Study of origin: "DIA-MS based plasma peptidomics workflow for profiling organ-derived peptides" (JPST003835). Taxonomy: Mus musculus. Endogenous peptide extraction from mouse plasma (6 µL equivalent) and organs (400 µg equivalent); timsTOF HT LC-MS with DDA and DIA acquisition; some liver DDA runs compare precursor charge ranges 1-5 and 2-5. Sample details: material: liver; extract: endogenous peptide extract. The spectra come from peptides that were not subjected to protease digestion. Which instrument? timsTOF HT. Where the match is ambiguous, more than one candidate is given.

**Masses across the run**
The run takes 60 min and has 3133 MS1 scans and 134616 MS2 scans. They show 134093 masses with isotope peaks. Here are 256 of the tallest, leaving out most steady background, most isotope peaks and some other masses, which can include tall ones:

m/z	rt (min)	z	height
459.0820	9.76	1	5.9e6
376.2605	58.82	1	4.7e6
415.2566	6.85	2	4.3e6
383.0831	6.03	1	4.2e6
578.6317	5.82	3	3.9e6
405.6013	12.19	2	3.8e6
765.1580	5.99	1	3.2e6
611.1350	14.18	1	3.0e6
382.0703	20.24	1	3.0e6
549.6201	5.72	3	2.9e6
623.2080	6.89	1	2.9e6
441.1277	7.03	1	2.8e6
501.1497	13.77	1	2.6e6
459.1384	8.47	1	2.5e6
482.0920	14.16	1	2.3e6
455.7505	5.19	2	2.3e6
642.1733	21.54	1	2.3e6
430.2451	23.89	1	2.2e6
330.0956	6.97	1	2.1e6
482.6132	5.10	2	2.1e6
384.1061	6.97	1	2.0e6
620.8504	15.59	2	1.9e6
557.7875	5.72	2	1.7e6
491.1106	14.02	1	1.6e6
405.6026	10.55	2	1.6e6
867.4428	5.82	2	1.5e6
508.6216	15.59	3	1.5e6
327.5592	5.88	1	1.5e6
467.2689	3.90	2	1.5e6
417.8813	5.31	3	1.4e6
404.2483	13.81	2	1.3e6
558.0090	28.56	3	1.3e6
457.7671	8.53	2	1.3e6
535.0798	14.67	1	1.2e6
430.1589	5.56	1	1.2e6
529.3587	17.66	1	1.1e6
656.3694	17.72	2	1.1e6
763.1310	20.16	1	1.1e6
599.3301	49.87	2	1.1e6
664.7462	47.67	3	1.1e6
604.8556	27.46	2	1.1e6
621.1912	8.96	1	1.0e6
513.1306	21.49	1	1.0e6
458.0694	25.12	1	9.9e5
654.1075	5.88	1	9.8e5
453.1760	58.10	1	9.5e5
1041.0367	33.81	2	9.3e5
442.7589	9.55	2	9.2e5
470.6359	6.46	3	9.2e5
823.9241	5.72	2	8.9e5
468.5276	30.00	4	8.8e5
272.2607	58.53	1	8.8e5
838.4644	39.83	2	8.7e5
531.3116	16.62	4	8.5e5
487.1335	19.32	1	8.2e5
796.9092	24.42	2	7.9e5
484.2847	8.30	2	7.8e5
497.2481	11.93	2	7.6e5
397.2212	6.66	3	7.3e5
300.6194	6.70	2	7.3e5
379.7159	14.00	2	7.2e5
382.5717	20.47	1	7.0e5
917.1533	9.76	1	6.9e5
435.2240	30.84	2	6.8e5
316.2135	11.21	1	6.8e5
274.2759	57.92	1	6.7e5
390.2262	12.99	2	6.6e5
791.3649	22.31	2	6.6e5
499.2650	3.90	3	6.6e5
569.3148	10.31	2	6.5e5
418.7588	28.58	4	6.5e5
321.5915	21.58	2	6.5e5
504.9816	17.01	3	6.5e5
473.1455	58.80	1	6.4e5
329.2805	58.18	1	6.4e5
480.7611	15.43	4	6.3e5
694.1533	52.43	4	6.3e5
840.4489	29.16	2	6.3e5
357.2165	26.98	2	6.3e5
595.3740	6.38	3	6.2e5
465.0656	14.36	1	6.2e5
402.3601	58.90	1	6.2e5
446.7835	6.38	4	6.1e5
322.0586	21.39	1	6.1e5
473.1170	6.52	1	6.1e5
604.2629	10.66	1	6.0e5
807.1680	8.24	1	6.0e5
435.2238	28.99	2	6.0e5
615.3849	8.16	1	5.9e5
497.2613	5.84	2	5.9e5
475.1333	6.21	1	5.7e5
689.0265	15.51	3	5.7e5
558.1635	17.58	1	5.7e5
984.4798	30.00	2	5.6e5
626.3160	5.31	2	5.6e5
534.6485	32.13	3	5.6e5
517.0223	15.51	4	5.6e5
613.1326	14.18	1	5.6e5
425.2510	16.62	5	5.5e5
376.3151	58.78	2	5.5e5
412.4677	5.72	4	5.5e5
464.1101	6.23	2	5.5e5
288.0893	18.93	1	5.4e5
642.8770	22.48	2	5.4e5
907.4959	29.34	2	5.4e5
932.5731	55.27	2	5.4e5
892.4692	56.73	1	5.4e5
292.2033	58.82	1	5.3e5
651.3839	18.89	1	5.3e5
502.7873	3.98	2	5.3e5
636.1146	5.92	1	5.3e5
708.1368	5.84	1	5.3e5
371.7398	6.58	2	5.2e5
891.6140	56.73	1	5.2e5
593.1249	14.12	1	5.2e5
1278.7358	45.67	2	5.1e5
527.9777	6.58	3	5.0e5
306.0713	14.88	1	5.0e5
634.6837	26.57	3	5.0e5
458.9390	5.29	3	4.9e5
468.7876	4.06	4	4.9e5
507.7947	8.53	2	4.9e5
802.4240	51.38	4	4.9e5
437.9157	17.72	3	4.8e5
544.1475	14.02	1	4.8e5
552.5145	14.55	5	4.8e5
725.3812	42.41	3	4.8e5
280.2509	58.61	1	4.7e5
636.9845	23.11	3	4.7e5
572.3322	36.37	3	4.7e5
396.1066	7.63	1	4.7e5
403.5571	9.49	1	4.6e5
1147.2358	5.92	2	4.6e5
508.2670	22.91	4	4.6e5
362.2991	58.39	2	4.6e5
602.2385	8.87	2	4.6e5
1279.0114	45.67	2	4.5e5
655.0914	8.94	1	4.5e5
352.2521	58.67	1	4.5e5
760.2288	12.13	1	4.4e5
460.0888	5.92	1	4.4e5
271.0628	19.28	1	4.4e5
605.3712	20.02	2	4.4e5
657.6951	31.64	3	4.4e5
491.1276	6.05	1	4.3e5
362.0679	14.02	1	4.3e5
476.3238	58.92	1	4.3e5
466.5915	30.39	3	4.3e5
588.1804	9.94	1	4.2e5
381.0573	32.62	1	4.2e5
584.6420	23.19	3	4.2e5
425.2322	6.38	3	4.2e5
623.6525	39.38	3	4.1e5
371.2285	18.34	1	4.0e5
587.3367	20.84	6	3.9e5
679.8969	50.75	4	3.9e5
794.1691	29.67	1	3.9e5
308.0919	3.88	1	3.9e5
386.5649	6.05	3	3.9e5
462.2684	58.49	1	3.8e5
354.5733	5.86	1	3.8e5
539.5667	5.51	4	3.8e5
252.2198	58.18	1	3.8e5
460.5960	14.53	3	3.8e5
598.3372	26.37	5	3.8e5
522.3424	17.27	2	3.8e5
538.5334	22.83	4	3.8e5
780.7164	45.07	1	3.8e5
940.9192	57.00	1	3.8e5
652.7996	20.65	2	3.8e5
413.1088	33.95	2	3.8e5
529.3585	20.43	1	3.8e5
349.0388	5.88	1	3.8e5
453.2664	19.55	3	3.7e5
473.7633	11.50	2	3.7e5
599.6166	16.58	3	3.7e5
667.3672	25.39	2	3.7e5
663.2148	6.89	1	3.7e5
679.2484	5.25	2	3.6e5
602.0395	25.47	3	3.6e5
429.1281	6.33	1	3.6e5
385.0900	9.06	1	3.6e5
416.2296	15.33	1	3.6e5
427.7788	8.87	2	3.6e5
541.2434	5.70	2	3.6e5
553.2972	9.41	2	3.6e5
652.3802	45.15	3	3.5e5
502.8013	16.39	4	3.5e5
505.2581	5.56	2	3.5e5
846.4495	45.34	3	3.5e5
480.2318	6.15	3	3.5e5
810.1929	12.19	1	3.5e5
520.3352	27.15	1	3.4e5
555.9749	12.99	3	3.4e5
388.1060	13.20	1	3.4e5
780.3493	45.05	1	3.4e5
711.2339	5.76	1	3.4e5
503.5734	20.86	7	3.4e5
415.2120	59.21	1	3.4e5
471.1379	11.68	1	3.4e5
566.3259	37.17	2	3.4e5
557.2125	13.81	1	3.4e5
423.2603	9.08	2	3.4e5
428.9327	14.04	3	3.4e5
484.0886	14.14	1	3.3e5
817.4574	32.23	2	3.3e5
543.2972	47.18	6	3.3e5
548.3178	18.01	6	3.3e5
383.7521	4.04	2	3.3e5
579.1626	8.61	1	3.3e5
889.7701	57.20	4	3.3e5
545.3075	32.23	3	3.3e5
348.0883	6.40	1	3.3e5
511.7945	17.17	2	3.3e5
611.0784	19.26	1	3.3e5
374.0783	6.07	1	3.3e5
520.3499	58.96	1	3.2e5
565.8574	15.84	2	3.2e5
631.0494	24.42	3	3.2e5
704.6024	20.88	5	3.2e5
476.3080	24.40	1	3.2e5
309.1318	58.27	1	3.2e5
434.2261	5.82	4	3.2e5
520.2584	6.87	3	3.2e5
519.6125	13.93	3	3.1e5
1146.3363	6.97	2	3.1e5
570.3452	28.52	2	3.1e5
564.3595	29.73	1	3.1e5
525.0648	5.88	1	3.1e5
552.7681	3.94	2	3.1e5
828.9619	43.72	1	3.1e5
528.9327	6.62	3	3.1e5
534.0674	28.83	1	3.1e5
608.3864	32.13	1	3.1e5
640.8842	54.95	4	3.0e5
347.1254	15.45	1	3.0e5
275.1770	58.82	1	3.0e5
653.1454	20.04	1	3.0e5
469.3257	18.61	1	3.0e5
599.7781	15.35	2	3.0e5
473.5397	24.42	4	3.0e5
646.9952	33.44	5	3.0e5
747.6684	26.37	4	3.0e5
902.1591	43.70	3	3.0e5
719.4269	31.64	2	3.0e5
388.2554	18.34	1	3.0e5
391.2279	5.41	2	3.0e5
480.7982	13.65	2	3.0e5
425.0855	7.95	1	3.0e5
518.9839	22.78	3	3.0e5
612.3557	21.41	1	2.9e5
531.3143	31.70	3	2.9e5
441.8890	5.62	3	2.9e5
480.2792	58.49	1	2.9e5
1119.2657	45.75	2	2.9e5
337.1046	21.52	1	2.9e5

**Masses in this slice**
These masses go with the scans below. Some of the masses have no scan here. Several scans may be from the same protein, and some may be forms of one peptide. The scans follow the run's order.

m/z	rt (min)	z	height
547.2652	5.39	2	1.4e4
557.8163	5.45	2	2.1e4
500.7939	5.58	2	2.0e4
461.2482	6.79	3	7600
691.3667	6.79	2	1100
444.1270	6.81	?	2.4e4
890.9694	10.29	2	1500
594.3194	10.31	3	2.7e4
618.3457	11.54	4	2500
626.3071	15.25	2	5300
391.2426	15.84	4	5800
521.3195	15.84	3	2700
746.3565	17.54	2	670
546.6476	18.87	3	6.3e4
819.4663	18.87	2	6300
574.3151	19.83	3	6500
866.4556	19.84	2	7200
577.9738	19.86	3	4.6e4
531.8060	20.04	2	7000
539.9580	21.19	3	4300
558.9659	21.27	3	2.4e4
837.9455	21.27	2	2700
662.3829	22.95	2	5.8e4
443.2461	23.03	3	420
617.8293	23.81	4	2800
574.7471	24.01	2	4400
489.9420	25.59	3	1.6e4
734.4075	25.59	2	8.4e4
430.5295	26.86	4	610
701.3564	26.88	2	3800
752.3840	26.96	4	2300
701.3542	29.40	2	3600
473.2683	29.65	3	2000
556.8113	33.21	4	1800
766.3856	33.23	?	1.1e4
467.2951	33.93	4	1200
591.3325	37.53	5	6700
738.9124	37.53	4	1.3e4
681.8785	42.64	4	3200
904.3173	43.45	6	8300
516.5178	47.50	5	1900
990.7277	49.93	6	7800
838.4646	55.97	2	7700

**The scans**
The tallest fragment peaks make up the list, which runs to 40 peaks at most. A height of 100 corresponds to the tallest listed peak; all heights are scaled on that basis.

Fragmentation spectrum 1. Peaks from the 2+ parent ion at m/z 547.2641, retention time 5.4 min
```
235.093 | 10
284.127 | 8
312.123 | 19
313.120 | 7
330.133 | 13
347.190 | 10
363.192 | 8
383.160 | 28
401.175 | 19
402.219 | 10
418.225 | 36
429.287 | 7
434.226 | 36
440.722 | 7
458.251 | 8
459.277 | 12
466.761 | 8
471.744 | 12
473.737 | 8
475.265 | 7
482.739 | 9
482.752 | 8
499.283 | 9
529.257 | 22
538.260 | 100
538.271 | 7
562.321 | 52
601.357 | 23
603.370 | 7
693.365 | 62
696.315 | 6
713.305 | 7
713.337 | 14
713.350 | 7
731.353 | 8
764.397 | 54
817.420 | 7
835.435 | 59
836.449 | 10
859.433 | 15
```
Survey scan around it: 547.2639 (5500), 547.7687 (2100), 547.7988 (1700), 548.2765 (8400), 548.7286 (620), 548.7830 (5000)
Fragment matches: 235.09 (y2), 312.12 (b3-H2O), 330.13 (b3), 347.19 (y6^2), 363.19 (y3), 383.16 (b4-H2O), 402.22 (internal-AAMK), 418.23 (y8^2), 429.29 (internal-KAKT), 434.23 (y4), 459.28 (internal-MKAK), 471.74 (b9-H2O^2), 473.74 (y9-H2O^2), 482.74 (y9^2), 538.26 (precursor-H2O^2), 562.32 (y5), 693.37 (y6), 713.34 (b7-H2O), 731.35 (b7), 764.40 (y7), 817.42 (y8-H2O), 835.44 (y8), 859.43 (b8)
Sequence: EEAAMKAKTD
ID confidence: 0.99
From: Protein FAM162A (Fam162a, Q9D6U8)

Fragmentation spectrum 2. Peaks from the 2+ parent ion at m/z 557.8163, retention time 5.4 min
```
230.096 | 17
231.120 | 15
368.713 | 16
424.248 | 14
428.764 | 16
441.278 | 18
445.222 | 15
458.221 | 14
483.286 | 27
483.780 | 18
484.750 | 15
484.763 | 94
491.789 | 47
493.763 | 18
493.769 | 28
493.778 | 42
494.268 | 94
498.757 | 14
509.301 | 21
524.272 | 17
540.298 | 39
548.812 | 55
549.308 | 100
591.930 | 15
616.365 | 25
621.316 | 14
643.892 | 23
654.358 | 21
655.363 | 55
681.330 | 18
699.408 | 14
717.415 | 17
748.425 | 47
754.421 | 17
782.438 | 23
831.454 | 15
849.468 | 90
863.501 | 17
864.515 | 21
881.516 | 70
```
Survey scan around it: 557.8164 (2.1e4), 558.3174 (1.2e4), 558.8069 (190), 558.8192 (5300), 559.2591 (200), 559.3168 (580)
Fragment matches: 484.76 (y9-H2O^2), 491.79 (b9^2), 493.77 (y9^2), 548.81 (precursor-H2O^2), 549.31 (precursor-NH3^2), 654.36 (b6), 748.43 (y7), 831.45 (y8-H2O), 849.47 (y8), 863.50 (b8-H2O), 881.52 (b8)
Sequence: KHTSSLKVTN
ID confidence: 0.99
From: Delta-1-pyrroline-5-carboxylate dehydrogenase, mitochondrial (Aldh4a1, Q8CHT0)

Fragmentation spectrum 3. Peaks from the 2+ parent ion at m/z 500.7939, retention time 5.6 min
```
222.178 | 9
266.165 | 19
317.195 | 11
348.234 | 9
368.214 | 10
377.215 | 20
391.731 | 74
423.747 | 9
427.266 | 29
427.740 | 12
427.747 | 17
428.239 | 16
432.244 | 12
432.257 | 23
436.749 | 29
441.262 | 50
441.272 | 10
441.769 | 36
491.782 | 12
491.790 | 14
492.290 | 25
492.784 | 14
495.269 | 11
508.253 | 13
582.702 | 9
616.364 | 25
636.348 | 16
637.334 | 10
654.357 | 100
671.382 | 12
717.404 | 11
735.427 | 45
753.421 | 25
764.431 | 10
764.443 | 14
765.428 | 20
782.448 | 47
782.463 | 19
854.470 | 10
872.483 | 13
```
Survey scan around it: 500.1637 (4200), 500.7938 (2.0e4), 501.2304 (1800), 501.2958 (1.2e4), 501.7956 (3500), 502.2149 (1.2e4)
Against scan 2, this peptide measures about 114.04 Da lighter. Recurring here: scan 2's b6. Shifted by that mass, divided by the ion's charge: that scan's y8 to 735.43 (y7 here), y9^2 to 436.75 (y8^2 here).
Fragment matches: 266.17 (b2), 368.21 (y7^2), 391.73 (b7^2), 427.74 (y8-H2O^2), 428.24 (y8-NH3^2), 432.26 (b8-H2O^2), 436.75 (y8^2), 441.26 (b8^2), 491.79 (precursor-H2O^2), 616.36 (y6-H2O), 636.35 (b6-H2O), 637.33 (b6-NH3), 654.36 (b6), 717.40 (y7-H2O), 735.43 (y7), 764.44 (b7-H2O), 765.43 (b7-NH3), 782.45 (b7), 854.47 (y8-H2O), 872.48 (y8)
Sequence: KHTSSLKVT
ID confidence: 0.99
From: Delta-1-pyrroline-5-carboxylate dehydrogenase, mitochondrial (Aldh4a1, Q8CHT0)

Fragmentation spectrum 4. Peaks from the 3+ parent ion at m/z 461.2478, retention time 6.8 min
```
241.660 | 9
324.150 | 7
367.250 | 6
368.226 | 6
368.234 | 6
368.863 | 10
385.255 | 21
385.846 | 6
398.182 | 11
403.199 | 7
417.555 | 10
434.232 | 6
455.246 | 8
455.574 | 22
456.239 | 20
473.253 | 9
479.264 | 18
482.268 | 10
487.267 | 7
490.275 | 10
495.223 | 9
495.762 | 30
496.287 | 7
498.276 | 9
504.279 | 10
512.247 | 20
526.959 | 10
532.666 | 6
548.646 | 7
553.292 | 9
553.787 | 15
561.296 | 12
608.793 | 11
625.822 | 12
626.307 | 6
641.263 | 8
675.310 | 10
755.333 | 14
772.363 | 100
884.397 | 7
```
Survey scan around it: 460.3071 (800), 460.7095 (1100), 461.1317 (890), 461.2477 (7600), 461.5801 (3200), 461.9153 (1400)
Fragment matches: 241.66 (b4^2), 367.25 (b3-H2O), 368.23 (b3-NH3), 385.26 (b3), 398.18 (internal-PYH), 455.25 (precursor-H2O^3), 455.57 (precursor-NH3^3), 495.22 (y4-NH3), 495.76 (b8-NH3^2), 504.28 (b8^2), 512.25 (y4), 561.30 (b9^2), 625.82 (b10^2), 675.31 (y5), 755.33 (y6-NH3), 772.36 (y6)
Sequence: KKQPQPYHNEL
ID confidence: 0.99
From: Carboxylesterase 1F (Ces1f, Q91WU0)

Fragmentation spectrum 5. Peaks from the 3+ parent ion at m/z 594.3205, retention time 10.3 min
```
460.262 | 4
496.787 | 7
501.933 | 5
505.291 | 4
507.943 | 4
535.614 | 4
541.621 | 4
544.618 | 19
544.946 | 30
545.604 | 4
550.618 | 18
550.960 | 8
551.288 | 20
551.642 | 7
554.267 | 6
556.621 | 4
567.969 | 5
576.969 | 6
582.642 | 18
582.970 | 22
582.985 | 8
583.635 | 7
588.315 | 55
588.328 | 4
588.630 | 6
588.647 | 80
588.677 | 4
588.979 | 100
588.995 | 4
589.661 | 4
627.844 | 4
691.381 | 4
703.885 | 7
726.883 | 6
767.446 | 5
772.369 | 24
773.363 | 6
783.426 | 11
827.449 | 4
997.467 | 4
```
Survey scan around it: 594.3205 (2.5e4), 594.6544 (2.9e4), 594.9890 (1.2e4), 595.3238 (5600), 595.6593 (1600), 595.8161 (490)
Fragment matches: 496.79 (b9-NH3^2), 505.29 (b9^2), 554.27 (y9-H2O^2), 588.32 (precursor-H2O^3), 588.65 (precursor-NH3^3), 588.98 (precursor-NH3^3 M+1), 703.89 (b12^2), 726.88 (y12^2), 767.45 (b7-NH3), 772.37 (y6), 783.43 (y13^2), 997.47 (y8)
Sequence: QSLAKKQPQPYHNEL
ID confidence: 0.90
From: Carboxylesterase 1F (Ces1f, Q91WU0)

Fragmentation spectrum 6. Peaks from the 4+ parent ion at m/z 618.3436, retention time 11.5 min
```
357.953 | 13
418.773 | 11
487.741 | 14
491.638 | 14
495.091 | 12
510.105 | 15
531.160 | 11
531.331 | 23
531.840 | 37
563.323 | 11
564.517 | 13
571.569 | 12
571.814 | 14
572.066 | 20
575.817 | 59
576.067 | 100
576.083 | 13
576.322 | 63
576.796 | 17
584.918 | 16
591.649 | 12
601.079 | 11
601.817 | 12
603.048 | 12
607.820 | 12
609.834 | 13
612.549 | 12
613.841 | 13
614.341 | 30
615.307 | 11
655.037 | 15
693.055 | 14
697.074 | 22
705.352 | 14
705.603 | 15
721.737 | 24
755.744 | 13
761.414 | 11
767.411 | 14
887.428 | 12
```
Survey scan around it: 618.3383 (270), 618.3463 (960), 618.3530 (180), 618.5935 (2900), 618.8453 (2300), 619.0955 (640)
Fragment matches: 418.77 (y7^2), 531.33 (y9^2), 575.82 (y20^4), 576.07 (y20^4 M+1), 576.32 (y20^4 M+2), 613.84 (precursor-H2O^4), 705.35 (b13^2), 721.74 (y19^3), 761.41 (b20^3), 767.41 (y20^3)
Sequence: AVHSNVSGQKYTHPQHIRKLLG
ID confidence: 0.60
From: Malonyl-CoA-acyl carrier protein transacylase, mitochondrial (Mcat, Q8R3F5), if the peptide is right

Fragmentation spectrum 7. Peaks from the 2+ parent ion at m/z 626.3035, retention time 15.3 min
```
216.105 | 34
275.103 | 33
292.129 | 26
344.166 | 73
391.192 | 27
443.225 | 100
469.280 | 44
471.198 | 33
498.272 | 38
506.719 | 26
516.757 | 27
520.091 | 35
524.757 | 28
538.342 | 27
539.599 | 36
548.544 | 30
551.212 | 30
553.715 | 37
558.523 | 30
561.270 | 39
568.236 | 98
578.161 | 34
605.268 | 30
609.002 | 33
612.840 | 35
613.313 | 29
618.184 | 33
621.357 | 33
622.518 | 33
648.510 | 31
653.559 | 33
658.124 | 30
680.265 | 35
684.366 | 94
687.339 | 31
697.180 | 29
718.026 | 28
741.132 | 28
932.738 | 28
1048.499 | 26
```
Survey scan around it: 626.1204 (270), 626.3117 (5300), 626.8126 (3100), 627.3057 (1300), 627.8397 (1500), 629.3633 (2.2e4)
Fragment matches: 443.23 (b4), 469.28 (internal-QQVL), 551.21 (y5-NH3), 568.24 (y5), 684.37 (b6), 1048.50 (b9)
Sequence: SQQVLQYNSAN
ID confidence: 0.90
From: Thymidine kinase, cytosolic (Tk1, P04184)

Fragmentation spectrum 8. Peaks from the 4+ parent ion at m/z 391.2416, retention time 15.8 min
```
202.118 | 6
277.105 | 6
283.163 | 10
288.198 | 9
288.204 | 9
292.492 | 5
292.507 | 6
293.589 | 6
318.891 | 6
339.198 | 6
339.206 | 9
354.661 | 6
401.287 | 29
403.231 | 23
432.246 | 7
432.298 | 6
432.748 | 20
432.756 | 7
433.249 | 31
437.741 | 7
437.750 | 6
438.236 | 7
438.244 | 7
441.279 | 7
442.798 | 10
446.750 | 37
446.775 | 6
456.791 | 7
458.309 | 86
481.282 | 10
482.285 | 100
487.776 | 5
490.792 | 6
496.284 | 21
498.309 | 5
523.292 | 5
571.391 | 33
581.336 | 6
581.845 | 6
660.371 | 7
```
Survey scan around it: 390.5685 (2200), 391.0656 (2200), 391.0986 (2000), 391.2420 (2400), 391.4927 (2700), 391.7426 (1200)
Fragment matches: 288.20 (y2), 339.20 (b6^2), 401.29 (y3), 403.23 (b7^2), 437.74 (b8-H2O^2), 438.24 (b8-NH3^2), 438.24 (b8-H2O^2 M+1), 441.28 (y4-NH3), 446.75 (b8^2), 458.31 (y4), 487.78 (b9-NH3^2), 496.28 (b9^2), 571.39 (y5), 581.34 (b11^2), 660.37 (b6-NH3)
Sequence: AVRGRHQSVIGLLR
ID confidence: 0.99
From: 60 kDa lysophospholipase (Aspg, A0JNU3)

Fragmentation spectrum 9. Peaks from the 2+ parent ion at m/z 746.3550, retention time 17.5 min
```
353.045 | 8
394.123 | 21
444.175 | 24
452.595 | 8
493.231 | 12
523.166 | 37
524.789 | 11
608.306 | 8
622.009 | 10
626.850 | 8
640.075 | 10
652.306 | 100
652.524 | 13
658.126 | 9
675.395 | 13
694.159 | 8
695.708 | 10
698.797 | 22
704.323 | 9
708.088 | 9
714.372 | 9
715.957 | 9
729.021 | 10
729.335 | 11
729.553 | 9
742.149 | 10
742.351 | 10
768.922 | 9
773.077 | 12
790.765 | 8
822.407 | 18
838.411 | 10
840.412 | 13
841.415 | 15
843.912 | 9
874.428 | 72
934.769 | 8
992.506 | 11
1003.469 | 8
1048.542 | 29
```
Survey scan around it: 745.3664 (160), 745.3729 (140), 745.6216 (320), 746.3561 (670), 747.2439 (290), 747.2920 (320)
Fragment matches: 444.18 (b4), 652.31 (y6), 822.41 (b8-H2O), 838.41 (y8), 840.41 (b8), 1048.54 (y10)
Sequence: EGEQPISVPPSTNH
ID confidence: 0.60
From: Delta-1-pyrroline-5-carboxylate dehydrogenase, mitochondrial (Aldh4a1, Q8CHT0), if the peptide is right

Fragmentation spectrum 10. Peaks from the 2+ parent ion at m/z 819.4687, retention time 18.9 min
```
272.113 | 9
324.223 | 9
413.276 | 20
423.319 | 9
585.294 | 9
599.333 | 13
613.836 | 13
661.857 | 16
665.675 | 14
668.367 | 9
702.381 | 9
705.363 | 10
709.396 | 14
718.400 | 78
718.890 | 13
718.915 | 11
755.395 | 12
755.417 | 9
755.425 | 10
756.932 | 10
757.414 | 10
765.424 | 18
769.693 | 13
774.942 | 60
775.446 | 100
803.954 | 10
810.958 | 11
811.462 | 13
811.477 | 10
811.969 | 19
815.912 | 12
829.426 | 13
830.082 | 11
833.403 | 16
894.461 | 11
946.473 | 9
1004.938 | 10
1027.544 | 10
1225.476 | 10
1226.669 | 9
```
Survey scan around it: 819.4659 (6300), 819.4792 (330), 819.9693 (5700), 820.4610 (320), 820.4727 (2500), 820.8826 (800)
Fragment matches: 413.28 (y4), 661.86 (b12^2), 709.40 (b13-H2O^2), 718.40 (b13^2), 755.42 (y14^2), 757.41 (y7), 765.42 (b7-NH3), 774.94 (b14^2), 775.45 (b14^2 M+1), 810.96 (precursor-NH3^2), 811.46 (precursor-NH3^2 M+1), 811.97 (precursor-NH3^2 M+2)
Sequence: KHTSSLKVTNEPILA
ID confidence: 0.90
From: Delta-1-pyrroline-5-carboxylate dehydrogenase, mitochondrial (Aldh4a1, Q8CHT0)

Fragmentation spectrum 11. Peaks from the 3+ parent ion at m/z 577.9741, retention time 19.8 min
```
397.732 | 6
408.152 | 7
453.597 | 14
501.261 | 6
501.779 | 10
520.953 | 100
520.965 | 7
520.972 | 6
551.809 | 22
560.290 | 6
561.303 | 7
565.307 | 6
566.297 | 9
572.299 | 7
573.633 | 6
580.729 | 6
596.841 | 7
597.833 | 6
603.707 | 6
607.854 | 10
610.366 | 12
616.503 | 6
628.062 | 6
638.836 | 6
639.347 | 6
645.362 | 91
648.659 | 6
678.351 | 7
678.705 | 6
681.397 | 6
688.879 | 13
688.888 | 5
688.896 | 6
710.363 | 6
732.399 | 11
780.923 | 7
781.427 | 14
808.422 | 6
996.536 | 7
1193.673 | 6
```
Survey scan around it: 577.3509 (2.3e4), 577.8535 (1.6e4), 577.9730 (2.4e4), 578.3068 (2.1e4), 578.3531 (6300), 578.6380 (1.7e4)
Fragment matches: 520.95 (y16^3), 572.30 (precursor-NH3^3), 596.84 (y12^2), 610.37 (y6), 645.36 (y13^2), 681.40 (y7), 688.88 (y14^2), 732.40 (y15^2), 780.92 (y16^2), 781.43 (y16^2 M+1), 996.54 (y10)
Sequence: GNPSSPPVVDTAHGKVLG
ID confidence: 0.90
From: Carboxylesterase 1F (Ces1f, Q91WU0)

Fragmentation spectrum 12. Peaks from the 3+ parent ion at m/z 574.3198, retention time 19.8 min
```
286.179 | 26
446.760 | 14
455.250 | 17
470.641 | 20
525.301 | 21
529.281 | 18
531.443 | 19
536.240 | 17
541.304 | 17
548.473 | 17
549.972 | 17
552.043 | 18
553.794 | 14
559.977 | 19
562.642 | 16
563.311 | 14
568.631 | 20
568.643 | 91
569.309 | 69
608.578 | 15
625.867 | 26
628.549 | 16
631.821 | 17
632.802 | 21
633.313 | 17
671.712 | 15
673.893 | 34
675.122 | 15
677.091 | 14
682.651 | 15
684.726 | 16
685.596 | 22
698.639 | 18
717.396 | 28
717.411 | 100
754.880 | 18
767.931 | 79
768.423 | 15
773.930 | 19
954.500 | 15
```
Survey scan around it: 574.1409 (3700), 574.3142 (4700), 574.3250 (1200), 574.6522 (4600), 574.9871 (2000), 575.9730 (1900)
Fragment matches: 286.18 (y3), 568.64 (precursor-NH3^3), 673.89 (y12^2), 717.41 (y13^2), 767.93 (y14^2)
Sequence: WTSPQVIKETHKPLG
ID confidence: 0.90
From: Delta-1-pyrroline-5-carboxylate dehydrogenase, mitochondrial (Aldh4a1, Q8CHT0)

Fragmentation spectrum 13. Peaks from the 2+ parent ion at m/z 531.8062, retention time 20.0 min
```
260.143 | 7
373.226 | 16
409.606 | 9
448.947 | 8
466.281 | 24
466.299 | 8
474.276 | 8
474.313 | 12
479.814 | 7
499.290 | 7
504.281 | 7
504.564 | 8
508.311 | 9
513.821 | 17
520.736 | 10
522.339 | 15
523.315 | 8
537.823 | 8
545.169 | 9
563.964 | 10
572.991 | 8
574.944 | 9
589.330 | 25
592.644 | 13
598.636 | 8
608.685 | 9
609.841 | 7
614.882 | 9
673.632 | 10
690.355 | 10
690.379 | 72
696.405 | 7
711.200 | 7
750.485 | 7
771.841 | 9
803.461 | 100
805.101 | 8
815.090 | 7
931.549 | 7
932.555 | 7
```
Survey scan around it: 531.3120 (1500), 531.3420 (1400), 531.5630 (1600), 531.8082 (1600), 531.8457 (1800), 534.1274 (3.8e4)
Fragment matches: 260.14 (b2), 373.23 (b3), 466.28 (y8^2), 474.28 (b4), 589.33 (y5), 690.38 (y6), 803.46 (y7), 931.55 (y8), 932.56 (y8 M+1)
Sequence: MKLTDSVLR
ID confidence: 0.99
From: WD repeat-containing protein 82 (Wdr82, Q8BFQ4)

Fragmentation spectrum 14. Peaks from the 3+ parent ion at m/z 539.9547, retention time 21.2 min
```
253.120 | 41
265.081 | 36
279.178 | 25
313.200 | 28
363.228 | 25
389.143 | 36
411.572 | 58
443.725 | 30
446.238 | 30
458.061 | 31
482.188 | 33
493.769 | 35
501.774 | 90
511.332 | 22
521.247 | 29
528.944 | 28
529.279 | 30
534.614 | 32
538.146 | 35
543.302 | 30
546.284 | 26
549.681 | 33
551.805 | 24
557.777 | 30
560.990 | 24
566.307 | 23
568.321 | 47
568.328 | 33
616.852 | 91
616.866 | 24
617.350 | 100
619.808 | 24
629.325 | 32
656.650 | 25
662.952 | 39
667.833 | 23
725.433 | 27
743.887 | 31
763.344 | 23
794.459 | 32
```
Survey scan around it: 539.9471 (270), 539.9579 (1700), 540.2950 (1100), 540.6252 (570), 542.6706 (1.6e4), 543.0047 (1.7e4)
Fragment matches: 568.33 (y11^2), 616.85 (y12^2), 617.35 (y12^2 M+1), 725.43 (y7), 743.89 (b15^2)
Sequence: NPSSPPVVDTAHGKVL
ID confidence: 0.90
From: Carboxylesterase 1F (Ces1f, Q91WU0)

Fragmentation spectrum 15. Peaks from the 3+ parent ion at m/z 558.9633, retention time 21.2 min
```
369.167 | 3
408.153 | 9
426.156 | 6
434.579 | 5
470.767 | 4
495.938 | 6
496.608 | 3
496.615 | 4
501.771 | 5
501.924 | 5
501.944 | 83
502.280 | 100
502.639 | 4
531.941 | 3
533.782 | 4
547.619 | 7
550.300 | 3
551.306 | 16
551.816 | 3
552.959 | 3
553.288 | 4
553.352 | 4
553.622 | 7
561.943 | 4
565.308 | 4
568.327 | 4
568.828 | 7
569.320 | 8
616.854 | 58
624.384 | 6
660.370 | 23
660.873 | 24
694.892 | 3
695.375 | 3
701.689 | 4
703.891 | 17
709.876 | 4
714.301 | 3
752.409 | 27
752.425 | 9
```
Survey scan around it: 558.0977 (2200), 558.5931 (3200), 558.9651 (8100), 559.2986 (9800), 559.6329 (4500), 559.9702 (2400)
Compared with scan 11, this peptide measures about 57.03 Da lighter. Shifted by that mass, divided by the ion's charge: scan 11's y12^2 to 568.33 (y11^2 here), y13^2 to 616.85 (y12^2 here), y14^2 to 660.37 (y13^2 here), y15^2 to 703.89 (y14^2 here), y16^2 to 752.41 (y15^2 here).
Fragment matches: 501.94 (y15^3), 502.28 (y15^3 M+1), 552.96 (precursor-H2O^3), 553.29 (precursor-NH3^3), 553.35 (y5), 553.62 (precursor-NH3^3 M+1), 568.33 (y11^2), 616.85 (y12^2), 624.38 (y6), 660.37 (y13^2), 660.87 (y13^2 M+1), 695.38 (y14-NH3^2), 703.89 (y14^2), 752.41 (y15^2)
Sequence: GNPSSPPVVDTAHGKVL
ID confidence: 0.90
From: Carboxylesterase 1F (Ces1f, Q91WU0)

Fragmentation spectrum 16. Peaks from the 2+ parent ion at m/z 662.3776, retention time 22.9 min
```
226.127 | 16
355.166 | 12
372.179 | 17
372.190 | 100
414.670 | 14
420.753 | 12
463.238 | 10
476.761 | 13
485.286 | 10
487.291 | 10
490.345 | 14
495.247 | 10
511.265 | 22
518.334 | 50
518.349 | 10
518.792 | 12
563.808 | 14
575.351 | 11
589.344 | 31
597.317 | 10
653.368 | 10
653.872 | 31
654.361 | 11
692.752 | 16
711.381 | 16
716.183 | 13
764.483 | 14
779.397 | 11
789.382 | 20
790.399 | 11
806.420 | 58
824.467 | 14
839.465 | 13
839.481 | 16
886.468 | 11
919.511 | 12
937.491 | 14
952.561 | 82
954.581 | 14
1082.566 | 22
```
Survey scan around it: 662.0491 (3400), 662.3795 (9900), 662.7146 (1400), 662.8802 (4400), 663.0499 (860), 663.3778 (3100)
Fragment matches: 355.17 (y3-NH3), 372.19 (y3), 487.29 (internal-IYLP), 490.35 (a4), 511.27 (internal-YLPH), 518.33 (b4), 589.34 (b10^2), 653.37 (precursor-H2O^2), 653.87 (precursor-NH3^2), 806.42 (y7), 839.48 (b7), 919.51 (y8), 952.56 (b8), 1082.57 (y9)
Sequence: KIYLPHSLPQQ
ID confidence: 0.99
From: ATP synthase F(0) complex subunit 8 (Mtatp8, P03930)

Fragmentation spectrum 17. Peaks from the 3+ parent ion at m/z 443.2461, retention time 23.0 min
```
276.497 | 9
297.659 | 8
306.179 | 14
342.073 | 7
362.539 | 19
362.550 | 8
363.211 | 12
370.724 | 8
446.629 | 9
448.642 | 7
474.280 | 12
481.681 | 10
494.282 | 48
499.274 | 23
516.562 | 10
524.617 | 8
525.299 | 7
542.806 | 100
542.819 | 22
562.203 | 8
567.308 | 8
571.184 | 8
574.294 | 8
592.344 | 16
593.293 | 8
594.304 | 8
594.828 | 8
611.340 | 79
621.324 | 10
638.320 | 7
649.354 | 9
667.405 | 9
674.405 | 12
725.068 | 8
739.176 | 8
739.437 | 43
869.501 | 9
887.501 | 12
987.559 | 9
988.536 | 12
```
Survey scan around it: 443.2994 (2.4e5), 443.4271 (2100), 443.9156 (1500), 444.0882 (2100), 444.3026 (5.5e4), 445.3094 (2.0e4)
Fragment matches: 297.66 (y4-NH3^2), 306.18 (y4^2), 474.28 (y3), 494.28 (y7^2), 542.81 (y8^2), 592.34 (y9^2), 594.30 (y4-NH3), 611.34 (y4), 739.44 (y5), 987.56 (y7)
Sequence: GSVPTFKHLWR
ID confidence: 0.99
From: Delta-1-pyrroline-5-carboxylate dehydrogenase, mitochondrial (Aldh4a1, Q8CHT0)

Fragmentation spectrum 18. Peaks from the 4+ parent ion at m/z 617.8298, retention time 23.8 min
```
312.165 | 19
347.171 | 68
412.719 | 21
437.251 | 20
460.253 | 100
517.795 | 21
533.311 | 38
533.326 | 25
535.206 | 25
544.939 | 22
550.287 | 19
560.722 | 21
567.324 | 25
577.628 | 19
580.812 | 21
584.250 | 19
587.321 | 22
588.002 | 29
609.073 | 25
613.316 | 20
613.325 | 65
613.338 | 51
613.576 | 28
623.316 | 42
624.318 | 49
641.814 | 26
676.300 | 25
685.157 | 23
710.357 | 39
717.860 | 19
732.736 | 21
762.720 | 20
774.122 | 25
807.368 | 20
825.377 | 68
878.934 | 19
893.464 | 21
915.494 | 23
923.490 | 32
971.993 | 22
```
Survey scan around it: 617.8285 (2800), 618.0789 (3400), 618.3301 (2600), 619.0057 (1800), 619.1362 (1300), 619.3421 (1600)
Fragment matches: 312.17 (y5^2), 347.17 (y3), 460.25 (y4), 580.81 (b10^2), 613.33 (precursor-H2O^4), 613.58 (precursor-NH3^4), 623.32 (y5), 710.36 (y6), 807.37 (y7-H2O), 825.38 (y7), 923.49 (b16^2)
Sequence: EKKSLKDTTEKELLDSYIDGR
ID confidence: 0.90
From: Prothrombin (F2, P19221)

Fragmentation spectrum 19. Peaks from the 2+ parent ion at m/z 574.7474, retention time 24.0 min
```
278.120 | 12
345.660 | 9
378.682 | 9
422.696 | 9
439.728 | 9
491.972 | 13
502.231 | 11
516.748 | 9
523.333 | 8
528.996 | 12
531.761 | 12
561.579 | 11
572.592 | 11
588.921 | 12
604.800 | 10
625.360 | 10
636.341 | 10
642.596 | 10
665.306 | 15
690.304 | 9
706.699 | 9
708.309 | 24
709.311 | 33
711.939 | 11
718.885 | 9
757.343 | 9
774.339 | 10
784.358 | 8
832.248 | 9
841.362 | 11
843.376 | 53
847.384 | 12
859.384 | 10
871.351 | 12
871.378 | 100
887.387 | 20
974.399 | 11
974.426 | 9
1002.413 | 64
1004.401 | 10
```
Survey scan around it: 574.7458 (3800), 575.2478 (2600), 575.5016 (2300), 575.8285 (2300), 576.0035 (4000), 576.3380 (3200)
Fragment matches: 278.12 (y2), 345.66 (b5-H2O^2), 690.30 (b5-H2O), 708.31 (b5), 847.38 (y6), 871.38 (b6), 974.43 (a7), 1002.41 (b7)
Sequence: DWRYSYMQ
ID confidence: 0.99
From: Delta-1-pyrroline-5-carboxylate dehydrogenase, mitochondrial (Aldh4a1, Q8CHT0)

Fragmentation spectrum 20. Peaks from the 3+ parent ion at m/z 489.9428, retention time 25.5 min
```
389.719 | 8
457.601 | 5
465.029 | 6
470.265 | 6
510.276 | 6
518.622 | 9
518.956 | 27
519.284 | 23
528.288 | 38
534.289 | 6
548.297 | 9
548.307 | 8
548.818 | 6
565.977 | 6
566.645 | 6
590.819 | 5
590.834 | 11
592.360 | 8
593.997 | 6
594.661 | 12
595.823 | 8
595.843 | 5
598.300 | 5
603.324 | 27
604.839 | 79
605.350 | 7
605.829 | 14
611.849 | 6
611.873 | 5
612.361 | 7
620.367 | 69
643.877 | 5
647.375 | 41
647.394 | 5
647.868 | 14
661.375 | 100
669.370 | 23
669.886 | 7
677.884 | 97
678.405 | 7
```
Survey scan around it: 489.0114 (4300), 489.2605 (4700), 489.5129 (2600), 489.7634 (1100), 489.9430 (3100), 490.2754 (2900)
Fragment matches: 548.30 (b11^2), 595.82 (b12-H2O^2), 598.30 (b6), 604.84 (b12^2), 611.85 (y12-NH3^2), 620.37 (y12^2), 661.38 (b13^2), 669.37 (y13-NH3^2), 677.88 (y13^2)
Sequence: (+42.01)-ADGGRVAQARALLQ
ID confidence: 0.90
From: D-aminoacyl-tRNA deacylase 2 (Dtd2, Q8BHA3)

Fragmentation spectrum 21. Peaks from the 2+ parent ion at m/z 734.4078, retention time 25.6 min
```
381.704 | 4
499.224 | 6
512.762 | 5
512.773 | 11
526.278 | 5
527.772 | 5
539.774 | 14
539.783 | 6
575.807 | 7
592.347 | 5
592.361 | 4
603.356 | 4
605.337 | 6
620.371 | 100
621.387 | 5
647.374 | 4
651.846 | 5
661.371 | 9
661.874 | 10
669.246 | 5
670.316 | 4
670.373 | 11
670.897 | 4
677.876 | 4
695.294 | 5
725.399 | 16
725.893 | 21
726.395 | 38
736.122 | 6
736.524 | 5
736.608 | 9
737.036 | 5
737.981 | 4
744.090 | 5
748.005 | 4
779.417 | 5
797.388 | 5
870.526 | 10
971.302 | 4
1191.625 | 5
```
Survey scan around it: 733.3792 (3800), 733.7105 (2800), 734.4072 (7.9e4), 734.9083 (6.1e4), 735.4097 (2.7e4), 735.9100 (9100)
The same neutral mass as scan 20, at another charge and at about the same time. Recurring here: scan 20's b13^2, y12^2 and y13^2.
Fragment matches: 499.22 (b5), 512.77 (b10^2), 539.77 (b11-NH3^2), 620.37 (y12^2), 661.37 (b13^2), 661.87 (b13^2 M+1), 677.88 (y13^2), 725.40 (precursor-H2O^2), 725.89 (precursor-NH3^2), 797.39 (b8), 870.53 (y8), 1191.63 (b12-NH3)
Sequence: (+42.01)-ADGGRVAQARALLQ
ID confidence: 0.99
From: D-aminoacyl-tRNA deacylase 2 (Dtd2, Q8BHA3)

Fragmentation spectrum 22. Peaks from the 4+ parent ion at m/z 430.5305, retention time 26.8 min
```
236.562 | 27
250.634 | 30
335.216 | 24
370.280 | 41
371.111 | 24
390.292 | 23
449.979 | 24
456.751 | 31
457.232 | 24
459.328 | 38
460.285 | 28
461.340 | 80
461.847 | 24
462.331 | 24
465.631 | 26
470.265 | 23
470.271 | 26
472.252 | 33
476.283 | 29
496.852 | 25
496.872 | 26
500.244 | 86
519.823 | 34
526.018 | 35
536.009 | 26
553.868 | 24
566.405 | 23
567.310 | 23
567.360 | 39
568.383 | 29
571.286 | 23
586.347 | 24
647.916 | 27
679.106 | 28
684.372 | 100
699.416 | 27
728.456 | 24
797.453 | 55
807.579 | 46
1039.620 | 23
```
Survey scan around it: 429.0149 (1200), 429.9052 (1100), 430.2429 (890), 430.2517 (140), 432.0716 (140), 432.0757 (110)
Fragment matches: 370.28 (internal-KLK), 472.25 (a4), 500.24 (b4), 519.82 (b9^2), 536.01 (y14^3), 567.36 (b10-H2O^2), 568.38 (y5), 684.37 (b6), 797.45 (b7)
Sequence: LDRDIALLKLKKPVP
ID confidence: 0.90
From: Prothrombin (F2, P19221)

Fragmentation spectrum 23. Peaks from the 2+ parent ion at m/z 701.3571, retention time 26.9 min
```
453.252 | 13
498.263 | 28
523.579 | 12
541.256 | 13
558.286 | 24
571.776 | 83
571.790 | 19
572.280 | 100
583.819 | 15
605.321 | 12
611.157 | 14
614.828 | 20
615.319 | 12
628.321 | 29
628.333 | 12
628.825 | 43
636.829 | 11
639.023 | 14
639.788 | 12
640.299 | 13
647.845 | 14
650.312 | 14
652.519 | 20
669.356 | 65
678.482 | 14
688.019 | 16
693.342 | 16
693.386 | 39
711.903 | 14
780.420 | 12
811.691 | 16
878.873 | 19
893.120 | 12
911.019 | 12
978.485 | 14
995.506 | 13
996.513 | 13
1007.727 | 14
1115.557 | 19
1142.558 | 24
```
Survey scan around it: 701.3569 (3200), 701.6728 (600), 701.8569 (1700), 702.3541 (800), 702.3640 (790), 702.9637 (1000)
Fragment matches: 498.26 (b8^2), 558.29 (y9^2), 571.78 (b9^2), 572.28 (b9^2 M+1), 614.83 (y10^2), 628.32 (b10^2), 628.83 (b10^2 M+1), 669.36 (precursor-CH4SO^2), 693.39 (b5), 780.42 (b6), 978.49 (y8), 995.51 (b8), 996.51 (b8 M+1), 1115.56 (y9), 1142.56 (b9)
Sequence: (+42.01)-MLHLRSSQM(+15.99)LQ
ID confidence: 0.98
From: Glycine N-acyltransferase-like protein (Gm4952, Q5FW57)

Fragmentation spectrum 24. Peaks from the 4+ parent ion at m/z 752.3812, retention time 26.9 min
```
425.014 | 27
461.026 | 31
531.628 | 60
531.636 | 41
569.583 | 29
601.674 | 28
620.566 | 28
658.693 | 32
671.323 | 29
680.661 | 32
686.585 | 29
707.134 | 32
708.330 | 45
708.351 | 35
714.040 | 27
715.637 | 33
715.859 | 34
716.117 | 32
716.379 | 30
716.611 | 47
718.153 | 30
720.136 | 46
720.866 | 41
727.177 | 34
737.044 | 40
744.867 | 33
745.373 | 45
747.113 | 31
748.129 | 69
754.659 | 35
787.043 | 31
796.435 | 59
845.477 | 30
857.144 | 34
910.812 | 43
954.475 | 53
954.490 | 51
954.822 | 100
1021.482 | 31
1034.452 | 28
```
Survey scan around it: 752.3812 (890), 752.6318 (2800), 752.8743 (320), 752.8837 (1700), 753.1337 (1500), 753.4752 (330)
Fragment matches: 658.69 (b17^3), 708.33 (y11^2), 748.13 (precursor-NH3^4), 796.44 (b13^2)
Sequence: RWTSPQVIKETHKPLGDWRYSYMQ
ID confidence: 0.60
From: Delta-1-pyrroline-5-carboxylate dehydrogenase, mitochondrial (Aldh4a1, Q8CHT0), if the peptide is right

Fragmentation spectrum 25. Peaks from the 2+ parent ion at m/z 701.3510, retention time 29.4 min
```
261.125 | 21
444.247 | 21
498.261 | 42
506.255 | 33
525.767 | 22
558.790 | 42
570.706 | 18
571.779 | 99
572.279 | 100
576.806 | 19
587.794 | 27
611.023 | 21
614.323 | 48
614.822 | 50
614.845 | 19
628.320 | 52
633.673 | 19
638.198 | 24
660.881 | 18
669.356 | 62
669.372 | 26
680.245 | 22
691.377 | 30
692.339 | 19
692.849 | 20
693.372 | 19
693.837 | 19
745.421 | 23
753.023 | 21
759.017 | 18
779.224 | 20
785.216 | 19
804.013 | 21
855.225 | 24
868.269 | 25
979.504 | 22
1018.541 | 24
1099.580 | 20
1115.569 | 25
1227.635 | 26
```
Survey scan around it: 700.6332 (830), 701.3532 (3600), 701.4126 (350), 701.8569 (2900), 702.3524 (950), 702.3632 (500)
The same precursor as scan 23, but 3 min later. Shared peaks include that scan's b8^2, b9^2, b10^2 and y9.
Fragment matches: 498.26 (b8^2), 571.78 (b9^2), 572.28 (b9^2 M+1), 628.32 (b10^2), 669.36 (precursor-CH4SO^2), 692.85 (precursor-NH3^2), 1115.57 (y9)
Sequence: (+42.01)-MLHLRSSQM(+15.99)LQ
ID confidence: 0.95
From: Glycine N-acyltransferase-like protein (Gm4952, Q5FW57)

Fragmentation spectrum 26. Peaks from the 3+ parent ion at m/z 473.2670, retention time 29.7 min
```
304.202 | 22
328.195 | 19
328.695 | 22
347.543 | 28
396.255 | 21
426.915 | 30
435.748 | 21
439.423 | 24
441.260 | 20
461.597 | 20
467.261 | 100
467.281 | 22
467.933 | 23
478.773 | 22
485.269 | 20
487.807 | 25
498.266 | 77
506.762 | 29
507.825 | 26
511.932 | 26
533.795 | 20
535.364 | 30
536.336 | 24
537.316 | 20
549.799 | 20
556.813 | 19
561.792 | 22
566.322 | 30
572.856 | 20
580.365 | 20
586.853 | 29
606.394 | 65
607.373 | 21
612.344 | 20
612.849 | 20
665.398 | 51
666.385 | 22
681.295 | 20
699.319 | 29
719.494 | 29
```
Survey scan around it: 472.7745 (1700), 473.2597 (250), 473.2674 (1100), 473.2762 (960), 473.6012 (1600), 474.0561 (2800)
Fragment matches: 467.26 (precursor-H2O^3), 535.36 (y4), 606.39 (y5), 681.30 (b6-H2O), 699.32 (b6), 719.49 (y6)
Sequence: HTFSPEIAKFLK
ID confidence: 0.90
From: Protein disulfide-isomerase A4 (Pdia4, P08003)

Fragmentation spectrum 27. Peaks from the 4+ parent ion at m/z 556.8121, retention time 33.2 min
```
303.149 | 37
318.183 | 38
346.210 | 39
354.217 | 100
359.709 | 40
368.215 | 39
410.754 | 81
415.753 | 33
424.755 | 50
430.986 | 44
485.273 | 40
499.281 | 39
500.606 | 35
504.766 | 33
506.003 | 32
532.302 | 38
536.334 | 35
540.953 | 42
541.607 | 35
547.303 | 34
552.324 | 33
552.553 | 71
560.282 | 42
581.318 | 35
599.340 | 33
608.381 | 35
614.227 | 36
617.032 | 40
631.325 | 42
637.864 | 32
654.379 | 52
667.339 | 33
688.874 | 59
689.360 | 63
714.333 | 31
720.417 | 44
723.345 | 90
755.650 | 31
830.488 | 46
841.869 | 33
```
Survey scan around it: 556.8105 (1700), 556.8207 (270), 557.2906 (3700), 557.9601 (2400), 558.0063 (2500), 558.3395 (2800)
Fragment matches: 303.15 (y2), 368.22 (b6^2), 415.75 (b7-H2O^2), 424.76 (b7^2), 532.30 (y9^2), 552.55 (precursor-NH3^4), 560.28 (y5), 581.32 (b10^2), 631.33 (y11-H2O^2), 637.86 (b11^2), 688.87 (y12^2), 723.35 (y6), 830.49 (b7-H2O)
Sequence: SSLRKYLPESLKVYGTVFH
ID confidence: 0.90
From: Glycine N-acyltransferase-like protein (Gm4952, Q5FW57)

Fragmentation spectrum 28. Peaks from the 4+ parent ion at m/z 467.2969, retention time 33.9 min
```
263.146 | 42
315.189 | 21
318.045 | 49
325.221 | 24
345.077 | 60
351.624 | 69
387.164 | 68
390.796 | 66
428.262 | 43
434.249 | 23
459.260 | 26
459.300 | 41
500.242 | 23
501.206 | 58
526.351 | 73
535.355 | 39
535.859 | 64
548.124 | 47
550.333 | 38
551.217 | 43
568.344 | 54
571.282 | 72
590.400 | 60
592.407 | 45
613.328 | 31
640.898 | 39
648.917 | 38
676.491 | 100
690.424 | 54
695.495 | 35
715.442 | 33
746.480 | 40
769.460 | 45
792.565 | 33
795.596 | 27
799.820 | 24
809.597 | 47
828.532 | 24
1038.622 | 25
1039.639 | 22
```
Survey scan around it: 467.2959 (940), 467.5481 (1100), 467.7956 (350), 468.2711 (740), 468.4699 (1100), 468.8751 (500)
Fragment matches: 459.26 (y4), 500.24 (b4), 535.36 (y9^2), 613.33 (b5), 715.44 (y6), 828.53 (y7), 1038.62 (b9)
Sequence: LDRDIALLKLKKPVPF
ID confidence: 0.90
From: Prothrombin (F2, P19221)

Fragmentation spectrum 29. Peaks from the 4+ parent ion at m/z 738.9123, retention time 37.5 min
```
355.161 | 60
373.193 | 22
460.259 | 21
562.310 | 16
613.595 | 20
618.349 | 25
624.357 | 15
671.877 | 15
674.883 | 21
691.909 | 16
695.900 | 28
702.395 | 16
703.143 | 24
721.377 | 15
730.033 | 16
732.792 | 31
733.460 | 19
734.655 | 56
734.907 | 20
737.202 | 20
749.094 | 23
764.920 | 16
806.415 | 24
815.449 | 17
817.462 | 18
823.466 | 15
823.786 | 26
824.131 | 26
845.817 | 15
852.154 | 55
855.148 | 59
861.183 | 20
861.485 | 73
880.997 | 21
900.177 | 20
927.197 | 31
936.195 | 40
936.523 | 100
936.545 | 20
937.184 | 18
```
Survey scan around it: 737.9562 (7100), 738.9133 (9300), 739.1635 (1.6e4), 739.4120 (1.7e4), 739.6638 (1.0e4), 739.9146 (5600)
Fragment matches: 355.16 (y3-NH3), 460.26 (b4), 624.36 (b15^3), 671.88 (b11^2), 734.66 (precursor-NH3^4), 734.91 (precursor-NH3^4 M+1), 764.92 (b12^2), 806.42 (y7), 815.45 (b13^2), 823.47 (b20^3), 861.49 (y14-NH3^2), 936.20 (b23^3), 936.52 (b23^3 M+1)
Sequence: TMKVKTPWELKWTKIYLPHSLPQQ
ID confidence: 0.90
From: ATP synthase F(0) complex subunit 8 (Mtatp8, P03930)

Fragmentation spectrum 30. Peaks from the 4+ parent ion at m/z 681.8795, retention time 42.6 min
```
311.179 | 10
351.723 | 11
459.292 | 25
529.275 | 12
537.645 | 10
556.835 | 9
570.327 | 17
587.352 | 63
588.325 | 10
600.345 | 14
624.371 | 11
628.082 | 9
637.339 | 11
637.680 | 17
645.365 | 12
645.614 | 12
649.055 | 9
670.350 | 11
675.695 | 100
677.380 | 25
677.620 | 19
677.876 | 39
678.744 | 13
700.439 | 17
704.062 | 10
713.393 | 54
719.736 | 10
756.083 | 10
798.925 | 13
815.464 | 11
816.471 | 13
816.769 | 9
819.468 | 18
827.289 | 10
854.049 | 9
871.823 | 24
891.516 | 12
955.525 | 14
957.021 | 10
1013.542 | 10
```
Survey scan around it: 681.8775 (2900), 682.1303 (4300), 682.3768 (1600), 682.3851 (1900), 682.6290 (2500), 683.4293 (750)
Fragment matches: 459.29 (y4), 529.28 (b5), 570.33 (y5-NH3), 587.35 (y5), 675.70 (b18^3), 677.38 (precursor-H2O^4), 677.62 (precursor-NH3^4), 677.88 (precursor-NH3^4 M+1), 700.44 (y6), 713.39 (b19^3), 756.08 (b20^3), 798.93 (y14-H2O^2), 815.46 (y7), 819.47 (b14^2), 955.53 (b17^2)
Sequence: (+42.01)-ASATRVIQKLRNWASGQDLQAKLQ
ID confidence: 0.90
From: NADH dehydrogenase [ubiquinone] 1 alpha subcomplex subunit 7 (Ndufa7, Q9Z1P6)

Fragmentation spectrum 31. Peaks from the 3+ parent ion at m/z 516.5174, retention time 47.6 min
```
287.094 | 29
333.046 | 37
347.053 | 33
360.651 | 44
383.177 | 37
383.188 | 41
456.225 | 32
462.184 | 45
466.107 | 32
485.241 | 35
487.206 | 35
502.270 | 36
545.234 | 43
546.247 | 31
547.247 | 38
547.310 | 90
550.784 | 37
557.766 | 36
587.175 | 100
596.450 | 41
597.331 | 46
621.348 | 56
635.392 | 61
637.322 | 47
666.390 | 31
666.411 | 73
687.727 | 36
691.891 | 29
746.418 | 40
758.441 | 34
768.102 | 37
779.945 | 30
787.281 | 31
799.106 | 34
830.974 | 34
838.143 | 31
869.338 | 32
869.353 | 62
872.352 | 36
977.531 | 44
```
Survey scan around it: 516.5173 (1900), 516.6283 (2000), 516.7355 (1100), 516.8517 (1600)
Fragment matches: no assignments
Sequence: no reliable match

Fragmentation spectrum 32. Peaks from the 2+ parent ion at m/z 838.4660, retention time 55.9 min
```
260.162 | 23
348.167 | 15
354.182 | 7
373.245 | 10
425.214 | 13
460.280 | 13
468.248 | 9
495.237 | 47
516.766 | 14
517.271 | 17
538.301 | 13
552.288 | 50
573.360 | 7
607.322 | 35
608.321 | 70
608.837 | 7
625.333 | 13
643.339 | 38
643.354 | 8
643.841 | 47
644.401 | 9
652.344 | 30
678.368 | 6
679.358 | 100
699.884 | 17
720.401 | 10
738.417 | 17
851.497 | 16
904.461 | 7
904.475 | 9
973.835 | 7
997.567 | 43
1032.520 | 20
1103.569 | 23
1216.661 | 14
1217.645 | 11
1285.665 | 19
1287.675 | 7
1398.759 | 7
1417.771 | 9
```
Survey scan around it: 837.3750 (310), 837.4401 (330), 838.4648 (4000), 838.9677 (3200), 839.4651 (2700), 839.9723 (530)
Fragment matches: 260.16 (y2), 348.17 (b3), 373.25 (y3), 425.21 (internal-APQQ), 460.28 (y4), 495.24 (b4), 516.77 (b9^2), 517.27 (b9^2 M+1), 538.30 (internal-PQQAL), 552.29 (b10^2), 573.36 (y5), 608.32 (b5), 608.84 (b11^2), 625.33 (internal-PQQALS), 643.34 (b12-H2O^2), 643.84 (b12-NH3^2), 644.40 (y6), 652.34 (b12^2), 679.36 (b6), 699.88 (b13-H2O^2), 904.46 (b8), 997.57 (y9), 1032.52 (b9), 1103.57 (b10), 1216.66 (b11), 1285.67 (b12-H2O), 1398.76 (b13-H2O)
Sequence: (-17.03)-QHVFLAPQQALSLLQ
ID confidence: 0.99
From: Prothrombin (F2, P19221)

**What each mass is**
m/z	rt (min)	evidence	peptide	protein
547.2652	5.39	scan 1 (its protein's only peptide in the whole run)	EEAAMKAKTD	Fam162a (rests on one peptide)
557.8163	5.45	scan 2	KHTSSLKVTN	Aldh4a1
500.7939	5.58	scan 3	KHTSSLKVT	Aldh4a1
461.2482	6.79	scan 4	KKQPQPYHNEL	Ces1f
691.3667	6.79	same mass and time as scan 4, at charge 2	KKQPQPYHNEL	Ces1f
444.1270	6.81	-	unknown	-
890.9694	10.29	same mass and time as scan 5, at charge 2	QSLAKKQPQPYHNEL	Ces1f
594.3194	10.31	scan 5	QSLAKKQPQPYHNEL	Ces1f
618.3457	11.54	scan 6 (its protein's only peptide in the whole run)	AVHSNVSGQKYTHPQHIRKLLG (uncertain)	Mcat, if the peptide is right (rests on one peptide)
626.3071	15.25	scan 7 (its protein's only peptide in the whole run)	SQQVLQYNSAN	Tk1 (rests on one peptide)
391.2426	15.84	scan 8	AVRGRHQSVIGLLR	Aspg
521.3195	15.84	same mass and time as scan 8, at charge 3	AVRGRHQSVIGLLR	Aspg
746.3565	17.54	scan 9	EGEQPISVPPSTNH (uncertain)	Aldh4a1, if the peptide is right
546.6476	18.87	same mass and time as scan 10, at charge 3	KHTSSLKVTNEPILA	Aldh4a1
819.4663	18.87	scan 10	KHTSSLKVTNEPILA	Aldh4a1
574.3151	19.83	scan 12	WTSPQVIKETHKPLG	Aldh4a1
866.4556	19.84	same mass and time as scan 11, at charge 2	GNPSSPPVVDTAHGKVLG	Ces1f
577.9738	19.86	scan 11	GNPSSPPVVDTAHGKVLG	Ces1f
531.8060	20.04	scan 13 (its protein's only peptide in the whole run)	MKLTDSVLR	Wdr82 (rests on one peptide)
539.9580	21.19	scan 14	NPSSPPVVDTAHGKVL	Ces1f
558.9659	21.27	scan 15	GNPSSPPVVDTAHGKVL	Ces1f
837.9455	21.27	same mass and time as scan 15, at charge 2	GNPSSPPVVDTAHGKVL	Ces1f
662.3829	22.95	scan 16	KIYLPHSLPQQ	Mtatp8
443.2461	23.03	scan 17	GSVPTFKHLWR	Aldh4a1
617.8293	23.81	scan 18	EKKSLKDTTEKELLDSYIDGR	F2
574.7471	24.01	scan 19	DWRYSYMQ	Aldh4a1
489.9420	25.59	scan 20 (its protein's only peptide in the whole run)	(+42.01)-ADGGRVAQARALLQ	Dtd2 (rests on one peptide)
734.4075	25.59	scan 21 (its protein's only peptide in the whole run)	(+42.01)-ADGGRVAQARALLQ	Dtd2 (rests on one peptide)
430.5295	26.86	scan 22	LDRDIALLKLKKPVP	F2
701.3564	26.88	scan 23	(+42.01)-MLHLRSSQM(+15.99)LQ	Gm4952
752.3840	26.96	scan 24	RWTSPQVIKETHKPLGDWRYSYMQ (uncertain)	Aldh4a1, if the peptide is right
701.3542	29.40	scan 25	(+42.01)-MLHLRSSQM(+15.99)LQ	Gm4952
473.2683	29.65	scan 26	HTFSPEIAKFLK	Pdia4
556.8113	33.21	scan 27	SSLRKYLPESLKVYGTVFH	Gm4952
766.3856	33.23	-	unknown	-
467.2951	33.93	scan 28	LDRDIALLKLKKPVPF	F2
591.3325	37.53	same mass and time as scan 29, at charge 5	TMKVKTPWELKWTKIYLPHSLPQQ	Mtatp8
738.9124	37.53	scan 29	TMKVKTPWELKWTKIYLPHSLPQQ	Mtatp8
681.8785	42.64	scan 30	(+42.01)-ASATRVIQKLRNWASGQDLQAKLQ	Ndufa7
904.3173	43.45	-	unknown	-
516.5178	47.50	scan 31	unknown	-
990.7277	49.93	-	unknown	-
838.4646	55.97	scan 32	(-17.03)-QHVFLAPQQALSLLQ	F2

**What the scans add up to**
- Scans 2, 3, 10, 12, 17 and 19: 6 peptides of Delta-1-pyrroline-5-carboxylate dehydrogenase, mitochondrial (Aldh4a1, Q8CHT0). These scans cover residues 24-38, 285-295 and 540-562 of its 562 residues. Scans 9 and 24 may belong here too.
- Scans 4, 5, 11, 14 and 15: 5 peptides of Carboxylesterase 1F (Ces1f, Q91WU0). These scans cover residues 18-35 and 547-561 of its 561 residues.
- Scans 16 and 29: 2 peptides of ATP synthase F(0) complex subunit 8 (Mtatp8, P03930). These scans cover residues 44-67 of its 67 residues.
- Scans 18, 22, 28 and 32: 4 peptides of Prothrombin (F2, P19221). These scans cover residues 25-39, 340-360 and 456-471 of its 618 residues.
- Scans 23, 25 and 27: 2 peptides of Glycine N-acyltransferase-like protein (Gm4952, Q5FW57). These scans cover residues 1-11 and 15-33 of its 296 residues.